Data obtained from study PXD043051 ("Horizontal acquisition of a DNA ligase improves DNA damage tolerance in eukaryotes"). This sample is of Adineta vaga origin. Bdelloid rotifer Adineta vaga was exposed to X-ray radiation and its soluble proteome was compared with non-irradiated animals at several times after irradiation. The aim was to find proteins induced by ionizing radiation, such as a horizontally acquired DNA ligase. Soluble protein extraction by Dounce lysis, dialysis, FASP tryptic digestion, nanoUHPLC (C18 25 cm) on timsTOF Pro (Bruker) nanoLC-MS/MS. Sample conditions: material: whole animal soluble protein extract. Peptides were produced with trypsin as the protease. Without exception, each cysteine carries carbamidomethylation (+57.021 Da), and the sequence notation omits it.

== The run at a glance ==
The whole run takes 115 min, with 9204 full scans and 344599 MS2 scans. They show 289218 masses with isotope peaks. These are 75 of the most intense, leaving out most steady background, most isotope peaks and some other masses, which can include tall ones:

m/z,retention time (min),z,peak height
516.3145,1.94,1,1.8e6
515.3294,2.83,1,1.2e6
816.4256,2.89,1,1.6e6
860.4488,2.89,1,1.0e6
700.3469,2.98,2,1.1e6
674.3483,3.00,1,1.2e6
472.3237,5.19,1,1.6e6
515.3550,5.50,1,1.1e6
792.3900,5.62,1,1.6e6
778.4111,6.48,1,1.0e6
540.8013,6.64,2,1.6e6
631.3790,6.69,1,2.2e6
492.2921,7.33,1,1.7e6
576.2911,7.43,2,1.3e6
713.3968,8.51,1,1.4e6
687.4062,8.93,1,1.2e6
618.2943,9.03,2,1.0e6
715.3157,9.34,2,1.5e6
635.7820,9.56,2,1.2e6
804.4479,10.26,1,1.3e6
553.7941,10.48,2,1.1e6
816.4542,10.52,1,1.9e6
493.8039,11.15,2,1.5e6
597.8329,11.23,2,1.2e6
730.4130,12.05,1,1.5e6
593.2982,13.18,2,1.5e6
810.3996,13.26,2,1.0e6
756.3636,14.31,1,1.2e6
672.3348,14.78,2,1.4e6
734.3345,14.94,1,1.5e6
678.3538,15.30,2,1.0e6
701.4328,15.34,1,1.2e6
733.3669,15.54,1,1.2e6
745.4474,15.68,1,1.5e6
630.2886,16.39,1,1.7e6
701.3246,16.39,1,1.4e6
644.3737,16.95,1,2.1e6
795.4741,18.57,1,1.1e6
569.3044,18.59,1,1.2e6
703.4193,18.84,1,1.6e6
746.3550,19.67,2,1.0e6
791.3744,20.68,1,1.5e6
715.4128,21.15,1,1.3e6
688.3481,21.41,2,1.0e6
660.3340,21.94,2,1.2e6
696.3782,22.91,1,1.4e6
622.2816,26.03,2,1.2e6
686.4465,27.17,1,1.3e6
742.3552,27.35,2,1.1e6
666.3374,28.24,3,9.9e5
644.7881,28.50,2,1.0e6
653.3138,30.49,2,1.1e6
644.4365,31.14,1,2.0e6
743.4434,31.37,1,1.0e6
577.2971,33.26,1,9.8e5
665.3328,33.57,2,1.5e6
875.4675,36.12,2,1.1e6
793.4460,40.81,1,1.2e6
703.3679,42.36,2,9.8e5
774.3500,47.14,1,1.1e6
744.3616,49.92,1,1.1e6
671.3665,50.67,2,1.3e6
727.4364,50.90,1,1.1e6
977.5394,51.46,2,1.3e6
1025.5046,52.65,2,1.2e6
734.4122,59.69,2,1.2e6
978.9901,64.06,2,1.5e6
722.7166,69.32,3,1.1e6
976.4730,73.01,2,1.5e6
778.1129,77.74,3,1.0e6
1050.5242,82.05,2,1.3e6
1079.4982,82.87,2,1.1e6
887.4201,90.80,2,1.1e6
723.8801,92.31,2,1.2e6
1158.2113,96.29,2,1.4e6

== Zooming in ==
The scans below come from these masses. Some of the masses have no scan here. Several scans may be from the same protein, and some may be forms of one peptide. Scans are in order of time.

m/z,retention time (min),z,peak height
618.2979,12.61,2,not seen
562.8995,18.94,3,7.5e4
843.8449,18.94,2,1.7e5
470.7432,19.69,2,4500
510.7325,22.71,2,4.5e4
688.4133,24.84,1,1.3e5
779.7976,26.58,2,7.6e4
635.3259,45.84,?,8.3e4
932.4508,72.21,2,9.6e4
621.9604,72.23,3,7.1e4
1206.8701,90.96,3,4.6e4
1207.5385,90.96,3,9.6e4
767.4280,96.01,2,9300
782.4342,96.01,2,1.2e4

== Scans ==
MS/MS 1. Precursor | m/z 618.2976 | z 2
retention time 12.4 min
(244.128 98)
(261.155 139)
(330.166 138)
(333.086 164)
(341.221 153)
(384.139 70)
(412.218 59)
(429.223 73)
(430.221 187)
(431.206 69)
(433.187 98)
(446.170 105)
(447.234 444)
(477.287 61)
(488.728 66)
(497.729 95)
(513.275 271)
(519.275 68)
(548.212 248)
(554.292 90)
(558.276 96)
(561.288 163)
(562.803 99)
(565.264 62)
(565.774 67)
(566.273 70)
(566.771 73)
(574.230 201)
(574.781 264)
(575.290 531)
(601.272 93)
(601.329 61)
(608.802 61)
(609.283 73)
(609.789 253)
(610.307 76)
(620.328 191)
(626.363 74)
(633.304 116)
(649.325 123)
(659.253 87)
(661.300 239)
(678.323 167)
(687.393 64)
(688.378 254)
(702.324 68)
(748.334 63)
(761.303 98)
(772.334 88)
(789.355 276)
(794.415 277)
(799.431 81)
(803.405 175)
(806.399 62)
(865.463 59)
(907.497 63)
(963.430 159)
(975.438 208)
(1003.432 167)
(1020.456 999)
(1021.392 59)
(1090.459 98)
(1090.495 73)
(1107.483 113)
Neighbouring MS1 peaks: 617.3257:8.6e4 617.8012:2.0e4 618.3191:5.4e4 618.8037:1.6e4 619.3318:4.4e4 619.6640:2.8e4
Matched peaks: 261.16 [y2], 447.23 [y3], 575.29 [y4], 688.38 [y5], 803.41 [y6], 963.43 [y7], 1020.46 [y8], 574.78 [y9^2], 433.19 [b4], 548.21 [b5], 661.30 [b6], 789.36 [b7], 975.44 [b8], 244.13 [y2-NH3], 429.22 [y3-H2O], 558.28 [y4-NH3], 1003.43 [y8-NH3], 565.77 [y9-H2O^2], 566.27 [y9-NH3^2], 772.33 [b7-NH3], 633.30 [a6], 609.28 [precursor-H2O^2], 609.79 [precursor-NH3^2], 333.09 [GCD internal], 446.17 [GCDI internal], 566.77 [y9-NH3^2 isotope]
Candidate sequences:
- SKGCDIQWNK [0.99]

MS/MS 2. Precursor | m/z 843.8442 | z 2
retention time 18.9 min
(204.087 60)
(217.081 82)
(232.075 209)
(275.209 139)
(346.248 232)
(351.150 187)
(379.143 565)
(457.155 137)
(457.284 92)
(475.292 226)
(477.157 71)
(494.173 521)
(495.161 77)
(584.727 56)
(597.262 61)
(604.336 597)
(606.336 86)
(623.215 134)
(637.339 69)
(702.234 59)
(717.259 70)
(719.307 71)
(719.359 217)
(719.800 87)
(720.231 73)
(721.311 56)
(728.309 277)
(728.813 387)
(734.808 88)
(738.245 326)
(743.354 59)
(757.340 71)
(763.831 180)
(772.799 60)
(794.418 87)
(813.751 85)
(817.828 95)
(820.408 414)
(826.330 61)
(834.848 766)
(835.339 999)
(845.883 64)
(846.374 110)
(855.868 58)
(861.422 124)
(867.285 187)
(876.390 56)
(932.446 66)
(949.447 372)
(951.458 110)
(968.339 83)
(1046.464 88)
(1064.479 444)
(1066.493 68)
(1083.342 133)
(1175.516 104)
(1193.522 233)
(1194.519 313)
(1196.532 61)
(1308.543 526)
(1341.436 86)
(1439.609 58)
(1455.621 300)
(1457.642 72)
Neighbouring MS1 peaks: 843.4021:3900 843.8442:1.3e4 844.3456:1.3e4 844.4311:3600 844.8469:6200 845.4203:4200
Matched peaks: 275.21 [y2], 346.25 [y3], 475.29 [y4], 604.34 [y5], 719.36 [y6], 820.41 [y7], 949.45 [y8], 1064.48 [y9], 1193.52 [y10], 597.26 [y10^2], 1308.54 [y11], 1455.62 [y12], 728.31 [y12^2], 763.83 [y13^2], 232.08 [b2], 379.14 [b3], 494.17 [b4], 623.22 [b5], 738.25 [b6], 867.29 [b7], 968.34 [b8], 1083.34 [b9], 1341.44 [b11], 1046.46 [y9-H2O], 1175.52 [y10-H2O], 719.31 [y12-H2O^2], 719.80 [y12-NH3^2], 720.23 [b6-H2O], 351.15 [a3], 834.85 [precursor-H2O^2], 835.34 [precursor-NH3^2], 217.08 [TD internal], 728.81 [y12^2 isotope], 1194.52 [y10 isotope]
Candidate sequences:
- CAFDEDETDEQ[+0.9840]AKK [0.99]

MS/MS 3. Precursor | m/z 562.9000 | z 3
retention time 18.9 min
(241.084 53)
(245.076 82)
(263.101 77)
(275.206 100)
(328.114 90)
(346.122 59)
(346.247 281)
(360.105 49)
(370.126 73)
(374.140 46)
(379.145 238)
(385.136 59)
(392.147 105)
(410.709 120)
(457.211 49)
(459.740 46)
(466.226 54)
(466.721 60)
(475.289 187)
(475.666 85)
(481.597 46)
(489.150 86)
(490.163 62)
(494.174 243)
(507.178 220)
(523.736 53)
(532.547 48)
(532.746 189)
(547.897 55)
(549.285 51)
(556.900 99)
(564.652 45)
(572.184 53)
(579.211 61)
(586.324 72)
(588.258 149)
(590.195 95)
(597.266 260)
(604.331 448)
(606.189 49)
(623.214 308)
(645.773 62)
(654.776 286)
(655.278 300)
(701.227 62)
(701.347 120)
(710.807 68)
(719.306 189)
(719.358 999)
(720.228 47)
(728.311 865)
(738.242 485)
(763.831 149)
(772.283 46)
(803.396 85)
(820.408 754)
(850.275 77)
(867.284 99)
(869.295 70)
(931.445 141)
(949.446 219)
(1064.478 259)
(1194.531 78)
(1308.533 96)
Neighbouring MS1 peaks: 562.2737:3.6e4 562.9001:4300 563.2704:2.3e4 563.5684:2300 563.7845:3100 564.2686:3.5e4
The same neutral mass as scan 2, in a different charge state and at about the same time. Recurring here: scan 2's y6, y7, y8, y9, y10^2, y11, y12^2 and y13^2.
Matched peaks: 275.21 [y2], 346.25 [y3], 475.29 [y4], 604.33 [y5], 719.36 [y6], 820.41 [y7], 410.71 [y7^2], 949.45 [y8], 1064.48 [y9], 532.75 [y9^2], 597.27 [y10^2], 1308.53 [y11], 654.78 [y11^2], 728.31 [y12^2], 763.83 [y13^2], 379.15 [b3], 494.17 [b4], 623.21 [b5], 738.24 [b6], 867.28 [b7], 586.32 [y5-H2O], 701.35 [y6-H2O], 931.45 [y8-H2O], 466.23 [y8-H2O^2], 466.72 [y8-NH3^2], 523.74 [y9-H2O^2], 588.26 [y10-H2O^2], 645.77 [y11-H2O^2], 719.31 [y12-H2O^2], 720.23 [b6-H2O], 556.90 [precursor-H2O^3], 245.08 [DE internal], 263.10 [FD internal], 360.11 [DED internal], 392.15 [FDE internal], 489.15 [DEDE internal], 655.28 [y11^2 isotope]
Candidate sequences:
- CAFDEDETDEQ[+0.9840]AKK [0.99]

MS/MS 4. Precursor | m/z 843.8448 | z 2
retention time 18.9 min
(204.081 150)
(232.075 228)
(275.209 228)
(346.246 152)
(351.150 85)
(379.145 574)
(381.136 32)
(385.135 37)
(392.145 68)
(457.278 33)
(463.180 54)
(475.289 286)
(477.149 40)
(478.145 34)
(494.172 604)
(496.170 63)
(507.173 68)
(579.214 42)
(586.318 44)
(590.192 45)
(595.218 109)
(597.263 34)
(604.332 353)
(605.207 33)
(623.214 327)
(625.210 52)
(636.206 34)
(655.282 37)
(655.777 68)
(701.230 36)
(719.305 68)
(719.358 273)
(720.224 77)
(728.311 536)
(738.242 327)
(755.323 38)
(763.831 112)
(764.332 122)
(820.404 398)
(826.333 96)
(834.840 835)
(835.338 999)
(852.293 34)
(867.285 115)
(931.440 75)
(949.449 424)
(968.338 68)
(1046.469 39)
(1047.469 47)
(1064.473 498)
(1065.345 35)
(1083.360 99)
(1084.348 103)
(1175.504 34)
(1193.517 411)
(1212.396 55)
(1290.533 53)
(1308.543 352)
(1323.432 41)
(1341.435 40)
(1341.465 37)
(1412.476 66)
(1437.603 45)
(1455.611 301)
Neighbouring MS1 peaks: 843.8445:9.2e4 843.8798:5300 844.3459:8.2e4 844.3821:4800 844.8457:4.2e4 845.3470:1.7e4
The same precursor as scan 2 and at about the same time. Shared peaks include that scan's y8, y9, y10, y10^2, y11, y12, y12^2 and y13^2.
Matched peaks: 275.21 [y2], 346.25 [y3], 475.29 [y4], 604.33 [y5], 719.36 [y6], 820.40 [y7], 949.45 [y8], 1064.47 [y9], 1193.52 [y10], 597.26 [y10^2], 1308.54 [y11], 1455.61 [y12], 728.31 [y12^2], 763.83 [y13^2], 232.08 [b2], 379.15 [b3], 494.17 [b4], 623.21 [b5], 738.24 [b6], 867.29 [b7], 968.34 [b8], 1083.36 [b9], 1212.40 [b10], 1341.44 [b11], 1412.48 [b12], 457.28 [y4-H2O], 586.32 [y5-H2O], 931.44 [y8-H2O], 1046.47 [y9-H2O], 1175.50 [y10-H2O], 1290.53 [y11-H2O], 1437.60 [y12-H2O], 719.31 [y12-H2O^2], 755.32 [y13-NH3^2], 605.21 [b5-H2O], 720.22 [b6-H2O], 1065.35 [b9-H2O], 1323.43 [b11-H2O], 204.08 [a2], 351.15 [a3], 595.22 [a5], 834.84 [precursor-H2O^2], 835.34 [precursor-NH3^2], 392.15 [FDE internal], 463.18 [AFDE internal], 507.17 [FDED internal], 764.33 [y13^2 isotope], 1047.47 [y9-H2O isotope]
Candidate sequences:
- CAFDEDETDEQ[+0.9840]AKK [0.99]

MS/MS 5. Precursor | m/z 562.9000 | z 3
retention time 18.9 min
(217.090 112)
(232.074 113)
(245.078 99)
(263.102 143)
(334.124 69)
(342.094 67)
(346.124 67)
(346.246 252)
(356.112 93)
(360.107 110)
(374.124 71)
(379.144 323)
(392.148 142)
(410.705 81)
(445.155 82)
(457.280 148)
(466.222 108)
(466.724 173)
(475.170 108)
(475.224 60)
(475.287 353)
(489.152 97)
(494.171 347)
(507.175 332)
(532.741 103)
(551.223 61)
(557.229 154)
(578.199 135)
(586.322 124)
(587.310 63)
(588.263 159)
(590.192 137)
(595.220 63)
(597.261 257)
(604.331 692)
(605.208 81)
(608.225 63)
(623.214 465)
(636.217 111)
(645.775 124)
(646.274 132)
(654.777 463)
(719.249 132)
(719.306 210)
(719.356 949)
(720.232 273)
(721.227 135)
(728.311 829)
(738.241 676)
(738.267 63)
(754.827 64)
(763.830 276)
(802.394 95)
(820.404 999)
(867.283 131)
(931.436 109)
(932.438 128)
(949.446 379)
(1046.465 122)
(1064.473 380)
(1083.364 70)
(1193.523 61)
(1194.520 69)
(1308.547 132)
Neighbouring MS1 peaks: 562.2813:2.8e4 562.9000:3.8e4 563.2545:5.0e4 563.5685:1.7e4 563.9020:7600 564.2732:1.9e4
The same precursor as scan 3 and at about the same time. Shared peaks include scan 3's y8, y9, y9^2, y10^2, y11, y11^2, y12^2 and y13^2.
Matched peaks: 346.25 [y3], 475.29 [y4], 604.33 [y5], 719.36 [y6], 820.40 [y7], 410.71 [y7^2], 949.45 [y8], 475.22 [y8^2], 1064.47 [y9], 532.74 [y9^2], 1193.52 [y10], 597.26 [y10^2], 1308.55 [y11], 654.78 [y11^2], 728.31 [y12^2], 763.83 [y13^2], 232.07 [b2], 379.14 [b3], 494.17 [b4], 623.21 [b5], 738.24 [b6], 867.28 [b7], 1083.36 [b9], 457.28 [y4-H2O], 586.32 [y5-H2O], 587.31 [y5-NH3], 802.39 [y7-H2O], 931.44 [y8-H2O], 466.22 [y8-H2O^2], 1046.47 [y9-H2O], 588.26 [y10-H2O^2], 645.78 [y11-H2O^2], 719.31 [y12-H2O^2], 754.83 [y13-H2O^2], 605.21 [b5-H2O], 720.23 [b6-H2O], 595.22 [a5], 557.23 [precursor-NH3^3], 245.08 [DE internal], 263.10 [FD internal], 342.09 [DED-H2O internal], 346.12 [DET internal], 360.11 [DED internal], 392.15 [FDE internal], 445.16 [DEQ[+0.9840]A internal], 475.17 [EDET internal], 507.18 [FDED internal], 646.27 [y11-H2O^2 isotope], 932.44 [y8-H2O isotope], 1194.52 [y10 isotope]
Candidate sequences:
- CAFDEDETDEQ[+0.9840]AKK [0.99]

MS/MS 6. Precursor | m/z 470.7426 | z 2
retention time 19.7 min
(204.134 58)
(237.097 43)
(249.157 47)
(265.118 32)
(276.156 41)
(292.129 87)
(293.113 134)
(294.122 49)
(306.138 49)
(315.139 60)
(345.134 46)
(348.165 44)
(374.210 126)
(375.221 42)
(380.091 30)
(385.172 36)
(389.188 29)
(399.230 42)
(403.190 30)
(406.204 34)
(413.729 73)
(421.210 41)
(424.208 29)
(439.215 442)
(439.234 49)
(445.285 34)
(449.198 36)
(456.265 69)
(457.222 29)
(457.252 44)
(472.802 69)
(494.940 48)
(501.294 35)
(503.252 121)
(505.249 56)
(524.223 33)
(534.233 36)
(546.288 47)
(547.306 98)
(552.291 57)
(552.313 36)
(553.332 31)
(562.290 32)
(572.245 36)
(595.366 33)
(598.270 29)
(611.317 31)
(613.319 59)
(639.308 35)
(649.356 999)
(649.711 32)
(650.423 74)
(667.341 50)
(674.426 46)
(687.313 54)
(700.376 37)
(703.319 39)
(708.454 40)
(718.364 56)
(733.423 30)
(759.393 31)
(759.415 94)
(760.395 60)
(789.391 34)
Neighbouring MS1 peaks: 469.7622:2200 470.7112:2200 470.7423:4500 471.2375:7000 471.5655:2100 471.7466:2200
Matched peaks: 276.16 [y2], 439.22 [y3], 552.31 [y4], 649.36 [y5], 292.13 [b2], 389.19 [b3], 421.21 [y3-H2O], 759.39 [y6-H2O], 760.40 [y6-NH3], 374.21 [PLY internal], 503.25 [PLYE internal]
Candidate sequences:
- YQPLYEK [0.65]

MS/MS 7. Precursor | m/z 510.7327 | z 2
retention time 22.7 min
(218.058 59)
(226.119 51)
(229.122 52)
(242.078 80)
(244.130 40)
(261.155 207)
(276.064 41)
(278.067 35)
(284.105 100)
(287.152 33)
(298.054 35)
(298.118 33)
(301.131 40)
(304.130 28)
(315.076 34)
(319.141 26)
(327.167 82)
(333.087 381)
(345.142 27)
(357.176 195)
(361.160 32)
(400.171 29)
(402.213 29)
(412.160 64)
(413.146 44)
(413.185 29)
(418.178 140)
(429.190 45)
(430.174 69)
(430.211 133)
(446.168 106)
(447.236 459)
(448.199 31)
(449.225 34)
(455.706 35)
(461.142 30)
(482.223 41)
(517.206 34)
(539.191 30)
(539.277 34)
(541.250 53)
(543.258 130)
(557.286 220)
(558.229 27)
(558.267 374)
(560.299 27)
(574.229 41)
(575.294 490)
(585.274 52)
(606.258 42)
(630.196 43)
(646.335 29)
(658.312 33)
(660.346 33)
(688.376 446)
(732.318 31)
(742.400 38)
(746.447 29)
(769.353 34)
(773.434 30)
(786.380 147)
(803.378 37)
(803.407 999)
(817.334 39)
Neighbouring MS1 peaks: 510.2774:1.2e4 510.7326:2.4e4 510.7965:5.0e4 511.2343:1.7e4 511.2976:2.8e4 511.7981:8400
Relative to scan 1, the neutral mass is about 215.13 Da lighter. Recurring here: scan 1's y2, y3, y4, y5 and y6. Shifted by that mass: scan 1's b4 to 218.06 (b2 here), b5 to 333.09 (b3 here), b6 to 446.17 (b4 here), b7 to 574.23 (b5 here).
Matched peaks: 261.16 [y2], 447.24 [y3], 575.29 [y4], 688.38 [y5], 803.41 [y6], 402.21 [y6^2], 482.22 [y7^2], 218.06 [b2], 333.09 [b3], 446.17 [b4], 574.23 [b5], 244.13 [y2-NH3], 430.21 [y3-NH3], 557.29 [y4-H2O], 558.27 [y4-NH3], 786.38 [y6-NH3], 315.08 [b3-H2O], 418.18 [a4], 276.06 [CD internal], 301.13 [WN internal], 357.18 [DIQ internal], 429.19 [QWN internal], 517.21 [CDIQ internal], 543.26 [DIQW internal]
Candidate sequences:
- GCDIQWNK [0.99]

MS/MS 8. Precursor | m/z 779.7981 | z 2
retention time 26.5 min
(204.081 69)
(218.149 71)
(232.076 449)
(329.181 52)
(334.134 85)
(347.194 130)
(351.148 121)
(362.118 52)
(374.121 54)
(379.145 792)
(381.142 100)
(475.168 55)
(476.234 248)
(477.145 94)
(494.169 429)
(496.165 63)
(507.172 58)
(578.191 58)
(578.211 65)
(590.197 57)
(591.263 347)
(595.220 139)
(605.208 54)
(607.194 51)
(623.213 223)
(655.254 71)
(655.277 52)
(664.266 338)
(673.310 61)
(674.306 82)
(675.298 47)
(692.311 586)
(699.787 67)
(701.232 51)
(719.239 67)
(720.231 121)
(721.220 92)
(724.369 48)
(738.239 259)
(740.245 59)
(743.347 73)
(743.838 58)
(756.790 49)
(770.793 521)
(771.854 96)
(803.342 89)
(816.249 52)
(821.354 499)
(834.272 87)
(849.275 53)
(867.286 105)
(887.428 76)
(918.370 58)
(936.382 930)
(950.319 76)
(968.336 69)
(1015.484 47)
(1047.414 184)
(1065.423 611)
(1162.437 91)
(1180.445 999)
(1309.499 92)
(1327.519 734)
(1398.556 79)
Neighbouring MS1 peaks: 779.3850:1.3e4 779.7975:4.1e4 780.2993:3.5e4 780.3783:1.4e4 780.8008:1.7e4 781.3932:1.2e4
Relative to scan 2, this peptide measures about 128.09 Da lighter. Shared peaks include that scan's b2, b3, b4, b5, b6, b7 and b8. Moved by the same mass: scan 2's y3 to 218.15 (y2 here), y4 to 347.19 (y3 here), y5 to 476.23 (y4 here), y6 to 591.26 (y5 here), y7 to 692.31 (y6 here).
Matched peaks: 218.15 [y2], 347.19 [y3], 476.23 [y4], 591.26 [y5], 692.31 [y6], 821.35 [y7], 936.38 [y8], 1065.42 [y9], 1180.45 [y10], 1327.52 [y11], 664.27 [y11^2], 1398.56 [y12], 699.79 [y12^2], 232.08 [b2], 379.15 [b3], 494.17 [b4], 623.21 [b5], 738.24 [b6], 867.29 [b7], 968.34 [b8], 329.18 [y3-H2O], 674.31 [y6-H2O], 803.34 [y7-H2O], 918.37 [y8-H2O], 1047.41 [y9-H2O], 1162.44 [y10-H2O], 1309.50 [y11-H2O], 655.25 [y11-H2O^2], 605.21 [b5-H2O], 720.23 [b6-H2O], 849.28 [b7-H2O], 950.32 [b8-H2O], 204.08 [a2], 351.15 [a3], 595.22 [a5], 770.79 [precursor-H2O^2], 374.12 [EDE internal], 475.17 [EDET internal], 507.17 [FDED internal]
Candidate sequences:
- CAFDEDETDEQ[+0.9840]AK [0.99]

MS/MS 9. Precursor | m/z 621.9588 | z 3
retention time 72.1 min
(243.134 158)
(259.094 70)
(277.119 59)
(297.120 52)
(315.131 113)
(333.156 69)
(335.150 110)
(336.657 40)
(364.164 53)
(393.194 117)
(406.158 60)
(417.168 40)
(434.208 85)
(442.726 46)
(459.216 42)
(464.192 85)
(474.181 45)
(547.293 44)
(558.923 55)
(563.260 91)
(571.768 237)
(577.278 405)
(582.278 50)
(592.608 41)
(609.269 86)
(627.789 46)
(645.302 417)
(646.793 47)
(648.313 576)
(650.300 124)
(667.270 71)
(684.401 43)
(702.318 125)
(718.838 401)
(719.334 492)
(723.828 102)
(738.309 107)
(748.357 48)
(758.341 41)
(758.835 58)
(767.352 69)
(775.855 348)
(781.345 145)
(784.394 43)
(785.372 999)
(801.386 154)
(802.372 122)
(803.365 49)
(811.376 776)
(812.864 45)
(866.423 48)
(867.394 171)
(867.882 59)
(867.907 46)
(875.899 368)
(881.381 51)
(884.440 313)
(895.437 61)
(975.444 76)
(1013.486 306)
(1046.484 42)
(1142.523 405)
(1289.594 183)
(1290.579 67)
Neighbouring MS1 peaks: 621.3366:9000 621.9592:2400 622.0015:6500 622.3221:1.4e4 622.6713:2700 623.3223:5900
Matched peaks: 335.15 [y2], 464.19 [y3], 577.28 [y4], 648.31 [y5], 785.37 [y6], 393.19 [y6^2], 884.44 [y7], 442.73 [y7^2], 1013.49 [y8], 1142.52 [y9], 571.77 [y9^2], 1289.59 [y10], 645.30 [y10^2], 718.84 [y11^2], 775.86 [y12^2], 811.38 [y13^2], 875.90 [y14^2], 243.13 [b2], 866.42 [y7-H2O], 434.21 [y7-NH3^2], 563.26 [y9-NH3^2], 802.37 [y13-H2O^2], 259.09 [EE internal], 277.12 [FE internal], 297.12 [EAN-H2O internal], 315.13 [EAN internal], 333.16 [ANF internal], 406.16 [FEE internal], 719.33 [y11^2 isotope]
Candidate sequences:
- IEANFFEEVHALECR [0.99]

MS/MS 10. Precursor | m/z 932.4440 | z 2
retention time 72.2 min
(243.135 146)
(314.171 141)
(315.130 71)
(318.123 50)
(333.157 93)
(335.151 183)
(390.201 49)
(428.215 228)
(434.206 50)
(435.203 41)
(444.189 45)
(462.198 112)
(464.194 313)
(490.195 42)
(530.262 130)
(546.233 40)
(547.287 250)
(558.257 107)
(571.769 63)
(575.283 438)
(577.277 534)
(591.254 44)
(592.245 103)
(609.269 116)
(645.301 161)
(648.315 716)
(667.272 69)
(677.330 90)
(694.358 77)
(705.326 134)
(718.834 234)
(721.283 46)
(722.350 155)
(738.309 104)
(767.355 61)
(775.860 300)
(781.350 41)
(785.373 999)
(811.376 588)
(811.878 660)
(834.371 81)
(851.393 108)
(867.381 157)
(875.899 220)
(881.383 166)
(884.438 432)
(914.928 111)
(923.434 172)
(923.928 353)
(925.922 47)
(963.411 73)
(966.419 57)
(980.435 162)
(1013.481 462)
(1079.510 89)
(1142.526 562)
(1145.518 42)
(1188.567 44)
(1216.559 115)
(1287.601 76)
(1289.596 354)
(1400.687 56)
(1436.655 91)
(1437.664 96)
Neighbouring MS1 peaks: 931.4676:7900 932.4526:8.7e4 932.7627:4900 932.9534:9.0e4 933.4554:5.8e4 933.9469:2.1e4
The same neutral mass as scan 9, in a different charge state and at about the same time. Shared peaks include scan 9's y9, y9^2, y10, y10^2, y11^2, y12^2, y13^2 and y14^2.
Matched peaks: 335.15 [y2], 464.19 [y3], 577.28 [y4], 648.32 [y5], 785.37 [y6], 884.44 [y7], 1013.48 [y8], 1142.53 [y9], 571.77 [y9^2], 1289.60 [y10], 645.30 [y10^2], 1436.66 [y11], 718.83 [y11^2], 775.86 [y12^2], 811.38 [y13^2], 875.90 [y14^2], 243.14 [b2], 314.17 [b3], 428.22 [b4], 575.28 [b5], 722.35 [b6], 851.39 [b7], 980.44 [b8], 1079.51 [b9], 1216.56 [b10], 1287.60 [b11], 1400.69 [b12], 318.12 [y2-NH3], 767.36 [y6-H2O], 434.21 [y7-NH3^2], 867.38 [y14-NH3^2], 558.26 [b5-NH3], 705.33 [b6-NH3], 834.37 [b7-NH3], 963.41 [b8-NH3], 547.29 [a5], 694.36 [a6], 1188.57 [a10], 923.43 [precursor-H2O^2], 923.93 [precursor-NH3^2], 315.13 [EAN internal], 333.16 [ANF internal], 462.20 [EANF internal], 811.88 [y13^2 isotope], 1437.66 [y11 isotope]
Candidate sequences:
- IEANFFEEVHALECR [0.99]

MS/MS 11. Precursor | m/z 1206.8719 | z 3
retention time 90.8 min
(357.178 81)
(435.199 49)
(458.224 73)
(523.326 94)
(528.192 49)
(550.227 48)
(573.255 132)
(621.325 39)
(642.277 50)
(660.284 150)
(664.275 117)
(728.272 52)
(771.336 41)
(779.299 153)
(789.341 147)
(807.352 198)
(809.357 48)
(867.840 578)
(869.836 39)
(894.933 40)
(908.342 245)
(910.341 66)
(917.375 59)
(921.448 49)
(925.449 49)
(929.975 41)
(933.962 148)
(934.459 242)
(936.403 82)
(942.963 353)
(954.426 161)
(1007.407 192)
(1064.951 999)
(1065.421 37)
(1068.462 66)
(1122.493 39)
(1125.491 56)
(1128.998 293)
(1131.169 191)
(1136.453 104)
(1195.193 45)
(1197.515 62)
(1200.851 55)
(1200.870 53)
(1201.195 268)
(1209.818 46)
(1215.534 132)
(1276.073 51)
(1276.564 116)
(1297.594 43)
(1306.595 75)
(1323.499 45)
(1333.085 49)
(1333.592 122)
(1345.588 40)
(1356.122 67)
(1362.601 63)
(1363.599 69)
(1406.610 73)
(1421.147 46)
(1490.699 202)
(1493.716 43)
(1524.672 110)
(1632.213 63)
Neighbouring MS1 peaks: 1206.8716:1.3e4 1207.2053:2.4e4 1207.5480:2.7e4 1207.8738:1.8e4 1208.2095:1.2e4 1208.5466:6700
Matched peaks: 435.20 [y3], 550.23 [y4], 1129.00 [y20^2], 1276.07 [y22^2], 1333.09 [y23^2], 1406.61 [y24^2], 357.18 [b3], 458.22 [b4], 573.26 [b5], 660.28 [b6], 807.35 [b7], 954.43 [b8], 1068.46 [b9], 1215.53 [b10], 1362.60 [b11], 642.28 [b6-H2O], 789.34 [b7-H2O], 936.40 [b8-H2O], 1197.52 [b10-H2O], 1345.59 [b11-NH3], 1200.85 [precursor-H2O^3], 1201.20 [precursor-NH3^3], 621.33 [PPTVPE internal], 1276.56 [y22^2 isotope], 1333.59 [y23^2 isotope], 1363.60 [b11 isotope]
Candidate sequences:
- EVQTDSFFNFFSPPTVPED[+14.0157]PEAELEDSDEMR [0.10]
- EVQTDSFFNFFSPPTVPEDPEAELED[+14.0157]SDEMR [0.10]
- EVQTDSFFNFFSPPTVPEDPEAELE[+14.0157]DSDEMR [0.05]
- EVQTDSFFNFFSPPTVPE[+14.0157]DPEAELEDSDEMR [0.05]
The site of the modification is ambiguous.

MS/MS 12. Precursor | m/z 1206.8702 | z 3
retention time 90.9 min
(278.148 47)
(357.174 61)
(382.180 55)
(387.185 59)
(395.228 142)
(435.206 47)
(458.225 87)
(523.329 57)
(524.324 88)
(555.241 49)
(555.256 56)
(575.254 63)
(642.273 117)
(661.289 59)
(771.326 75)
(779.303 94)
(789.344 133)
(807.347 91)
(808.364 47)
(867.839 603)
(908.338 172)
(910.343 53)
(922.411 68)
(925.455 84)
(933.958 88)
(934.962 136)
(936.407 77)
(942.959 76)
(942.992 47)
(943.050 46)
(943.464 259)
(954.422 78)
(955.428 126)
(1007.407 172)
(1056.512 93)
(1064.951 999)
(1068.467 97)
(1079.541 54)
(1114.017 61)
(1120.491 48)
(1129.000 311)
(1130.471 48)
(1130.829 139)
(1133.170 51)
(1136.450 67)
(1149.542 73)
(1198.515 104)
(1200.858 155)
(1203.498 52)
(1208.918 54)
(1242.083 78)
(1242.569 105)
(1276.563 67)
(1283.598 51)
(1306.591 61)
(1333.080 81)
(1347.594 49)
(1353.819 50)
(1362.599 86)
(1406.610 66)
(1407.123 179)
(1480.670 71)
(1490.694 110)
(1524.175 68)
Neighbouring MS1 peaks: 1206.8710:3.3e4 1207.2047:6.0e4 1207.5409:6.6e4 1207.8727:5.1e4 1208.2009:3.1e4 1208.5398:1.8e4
Matched peaks: none
Candidate sequences: none found

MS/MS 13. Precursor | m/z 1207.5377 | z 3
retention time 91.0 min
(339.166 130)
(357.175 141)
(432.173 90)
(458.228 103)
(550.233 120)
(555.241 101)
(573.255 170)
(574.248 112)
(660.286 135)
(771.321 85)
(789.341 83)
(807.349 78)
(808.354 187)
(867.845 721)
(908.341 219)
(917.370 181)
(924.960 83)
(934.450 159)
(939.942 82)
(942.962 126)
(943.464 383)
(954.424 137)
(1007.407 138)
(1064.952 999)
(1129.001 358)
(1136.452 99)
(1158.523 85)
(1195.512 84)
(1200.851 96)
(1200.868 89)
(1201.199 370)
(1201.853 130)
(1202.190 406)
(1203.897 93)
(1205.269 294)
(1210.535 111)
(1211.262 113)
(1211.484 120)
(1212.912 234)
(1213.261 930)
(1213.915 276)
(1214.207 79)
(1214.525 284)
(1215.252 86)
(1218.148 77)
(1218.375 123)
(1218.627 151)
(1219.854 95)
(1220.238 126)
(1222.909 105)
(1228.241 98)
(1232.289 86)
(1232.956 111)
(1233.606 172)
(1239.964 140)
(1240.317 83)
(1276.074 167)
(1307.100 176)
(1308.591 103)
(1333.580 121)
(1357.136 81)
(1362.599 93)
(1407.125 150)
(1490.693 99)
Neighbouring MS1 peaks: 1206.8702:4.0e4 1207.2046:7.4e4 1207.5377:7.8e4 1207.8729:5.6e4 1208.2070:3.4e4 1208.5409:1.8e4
Matched peaks: 357.18 [b3], 458.23 [b4], 573.26 [b5], 660.29 [b6], 807.35 [b7], 954.42 [b8], 1362.60 [b11], 339.17 [b3-H2O], 555.24 [b5-H2O], 789.34 [b7-H2O], 1201.85 [precursor-NH3^3], 1202.19 [precursor-NH3^3 isotope]
Candidate sequences:
- EVQTDSFFNFFSPPTVPEDPEAELEDSDEM[+15.9949]R [0.55]

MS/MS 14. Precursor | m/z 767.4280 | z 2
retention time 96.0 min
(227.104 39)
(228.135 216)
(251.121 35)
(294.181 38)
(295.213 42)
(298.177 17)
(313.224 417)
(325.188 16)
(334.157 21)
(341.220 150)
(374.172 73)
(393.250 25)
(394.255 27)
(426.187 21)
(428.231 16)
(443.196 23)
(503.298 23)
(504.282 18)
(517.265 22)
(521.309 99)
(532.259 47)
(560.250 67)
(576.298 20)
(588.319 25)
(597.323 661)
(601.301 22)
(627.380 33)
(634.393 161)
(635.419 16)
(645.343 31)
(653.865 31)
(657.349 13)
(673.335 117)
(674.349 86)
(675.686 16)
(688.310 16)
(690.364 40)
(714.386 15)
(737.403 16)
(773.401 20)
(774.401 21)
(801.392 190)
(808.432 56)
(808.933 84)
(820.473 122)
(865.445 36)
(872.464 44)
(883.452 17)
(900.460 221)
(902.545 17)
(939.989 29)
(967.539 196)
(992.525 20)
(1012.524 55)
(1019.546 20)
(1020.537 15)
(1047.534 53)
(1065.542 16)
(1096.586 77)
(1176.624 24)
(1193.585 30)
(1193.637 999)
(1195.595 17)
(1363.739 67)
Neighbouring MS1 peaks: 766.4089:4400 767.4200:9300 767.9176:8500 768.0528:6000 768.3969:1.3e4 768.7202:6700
Matched peaks: 294.18 [y2], 393.25 [y3], 521.31 [y4], 634.39 [y5], 820.47 [y6], 967.54 [y7], 1096.59 [y8], 1193.64 [y9], 597.32 [y9^2], 653.87 [y10^2], 1363.74 [y11], 228.14 [b3], 341.22 [b4], 714.39 [b7], 900.46 [b8], 503.30 [y4-H2O], 504.28 [y4-NH3], 588.32 [y9-H2O^2], 313.22 [a4], 872.46 [a8], 227.10 [PE internal], 334.16 [FW internal], 374.17 [PEF internal], 428.23 [WLQ internal], 560.25 [PEFW internal], 673.34 [PEFWL internal], 801.39 [PEFWLQ internal]
Candidate sequences:
- AVGIPEFWLQVFK [0.99]

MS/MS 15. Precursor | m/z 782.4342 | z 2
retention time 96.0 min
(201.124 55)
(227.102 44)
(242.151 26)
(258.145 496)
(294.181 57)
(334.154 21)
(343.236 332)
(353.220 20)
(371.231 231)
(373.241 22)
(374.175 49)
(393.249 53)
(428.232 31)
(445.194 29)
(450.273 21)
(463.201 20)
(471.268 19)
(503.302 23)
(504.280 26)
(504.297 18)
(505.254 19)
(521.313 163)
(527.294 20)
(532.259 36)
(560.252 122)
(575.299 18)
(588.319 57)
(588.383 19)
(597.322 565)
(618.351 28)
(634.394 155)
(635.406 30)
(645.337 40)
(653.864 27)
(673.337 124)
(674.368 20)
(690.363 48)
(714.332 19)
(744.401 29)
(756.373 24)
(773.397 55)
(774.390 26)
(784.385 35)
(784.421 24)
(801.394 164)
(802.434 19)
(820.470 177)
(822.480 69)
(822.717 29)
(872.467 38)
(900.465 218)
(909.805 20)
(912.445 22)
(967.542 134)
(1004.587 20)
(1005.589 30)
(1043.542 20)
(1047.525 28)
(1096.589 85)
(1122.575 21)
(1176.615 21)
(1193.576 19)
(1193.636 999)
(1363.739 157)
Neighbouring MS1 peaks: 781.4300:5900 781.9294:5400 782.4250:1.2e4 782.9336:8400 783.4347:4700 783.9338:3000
Matched peaks: 294.18 [y2], 393.25 [y3], 521.31 [y4], 634.39 [y5], 820.47 [y6], 967.54 [y7], 1096.59 [y8], 1193.64 [y9], 653.86 [y10^2], 1363.74 [y11], 201.12 [b2], 258.15 [b3], 371.23 [b4], 597.32 [b6], 744.40 [b7], 1043.54 [b9], 504.28 [y4-NH3], 1176.62 [y9-NH3], 588.32 [y9-H2O^2], 353.22 [b4-H2O], 450.27 [b5-H2O], 343.24 [a4], 227.10 [PE internal], 242.15 [LQ internal], 334.15 [FW internal], 428.23 [WLQ internal], 463.20 [EFW internal], 527.29 [WLQV internal], 560.25 [PEFW internal], 575.30 [FWLQ internal], 673.34 [PEFWL internal], 801.39 [PEFWLQ internal]
Candidate sequences:
- TVGIPEFWLQVFK [0.99]

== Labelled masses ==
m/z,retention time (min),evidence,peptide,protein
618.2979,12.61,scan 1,SKGCDIQWNK,a variant or close relative of Nucleosome assembly protein 1-like 1 (A0A814G1V0)
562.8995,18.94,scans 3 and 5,CAFDEDETDEQ[+0.9840]AKK,Nucleosome assembly protein 1-like 1 (A0A814G1V0)
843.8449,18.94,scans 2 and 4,CAFDEDETDEQ[+0.9840]AKK,Nucleosome assembly protein 1-like 1 (A0A814G1V0)
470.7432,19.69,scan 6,YQPLYEK (uncertain),"Nucleosome assembly protein 1-like 1 (A0A814G1V0), if the peptide is right"
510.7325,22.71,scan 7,GCDIQWNK,a variant or close relative of Nucleosome assembly protein 1-like 1 (A0A814G1V0)
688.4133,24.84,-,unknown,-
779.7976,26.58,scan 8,CAFDEDETDEQ[+0.9840]AK,Nucleosome assembly protein 1-like 1 (A0A814G1V0)
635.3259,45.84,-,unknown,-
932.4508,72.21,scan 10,IEANFFEEVHALECR,a variant or close relative of Nucleosome assembly protein 1-like 1 (A0A814G1V0)
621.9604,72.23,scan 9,IEANFFEEVHALECR,a variant or close relative of Nucleosome assembly protein 1-like 1 (A0A814G1V0)
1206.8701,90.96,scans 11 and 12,EVQTDSFFNFFSPPTVPED[+14.0157]PEAELEDSDEMR (only a guess),"a variant or close relative of Nucleosome assembly protein 1-like 1 (A0A814G1V0), if the peptide is right"
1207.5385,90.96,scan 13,EVQTDSFFNFFSPPTVPEDPEAELEDSDEM[+15.9949]R (uncertain),"a variant or close relative of Nucleosome assembly protein 1-like 1 (A0A814G1V0), if the peptide is right"
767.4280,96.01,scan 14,AVGIPEFWLQVFK,a variant or close relative of Nucleosome assembly protein 1-like 1 (A0A814G1V0)
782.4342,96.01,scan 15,TVGIPEFWLQVFK,Nucleosome assembly protein 1-like 1 (A0A814G1V0)

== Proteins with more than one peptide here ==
- Scans 1, 2, 3, 4, 5, 7, 8, 9, 10, 14 and 15: 7 peptides of Nucleosome assembly protein 1-like 1 (EDS130_LOCUS14280, A0A814G1V0, Adineta ricciae) or of its close relatives. Scans 6, 11 and 13 may belong here too.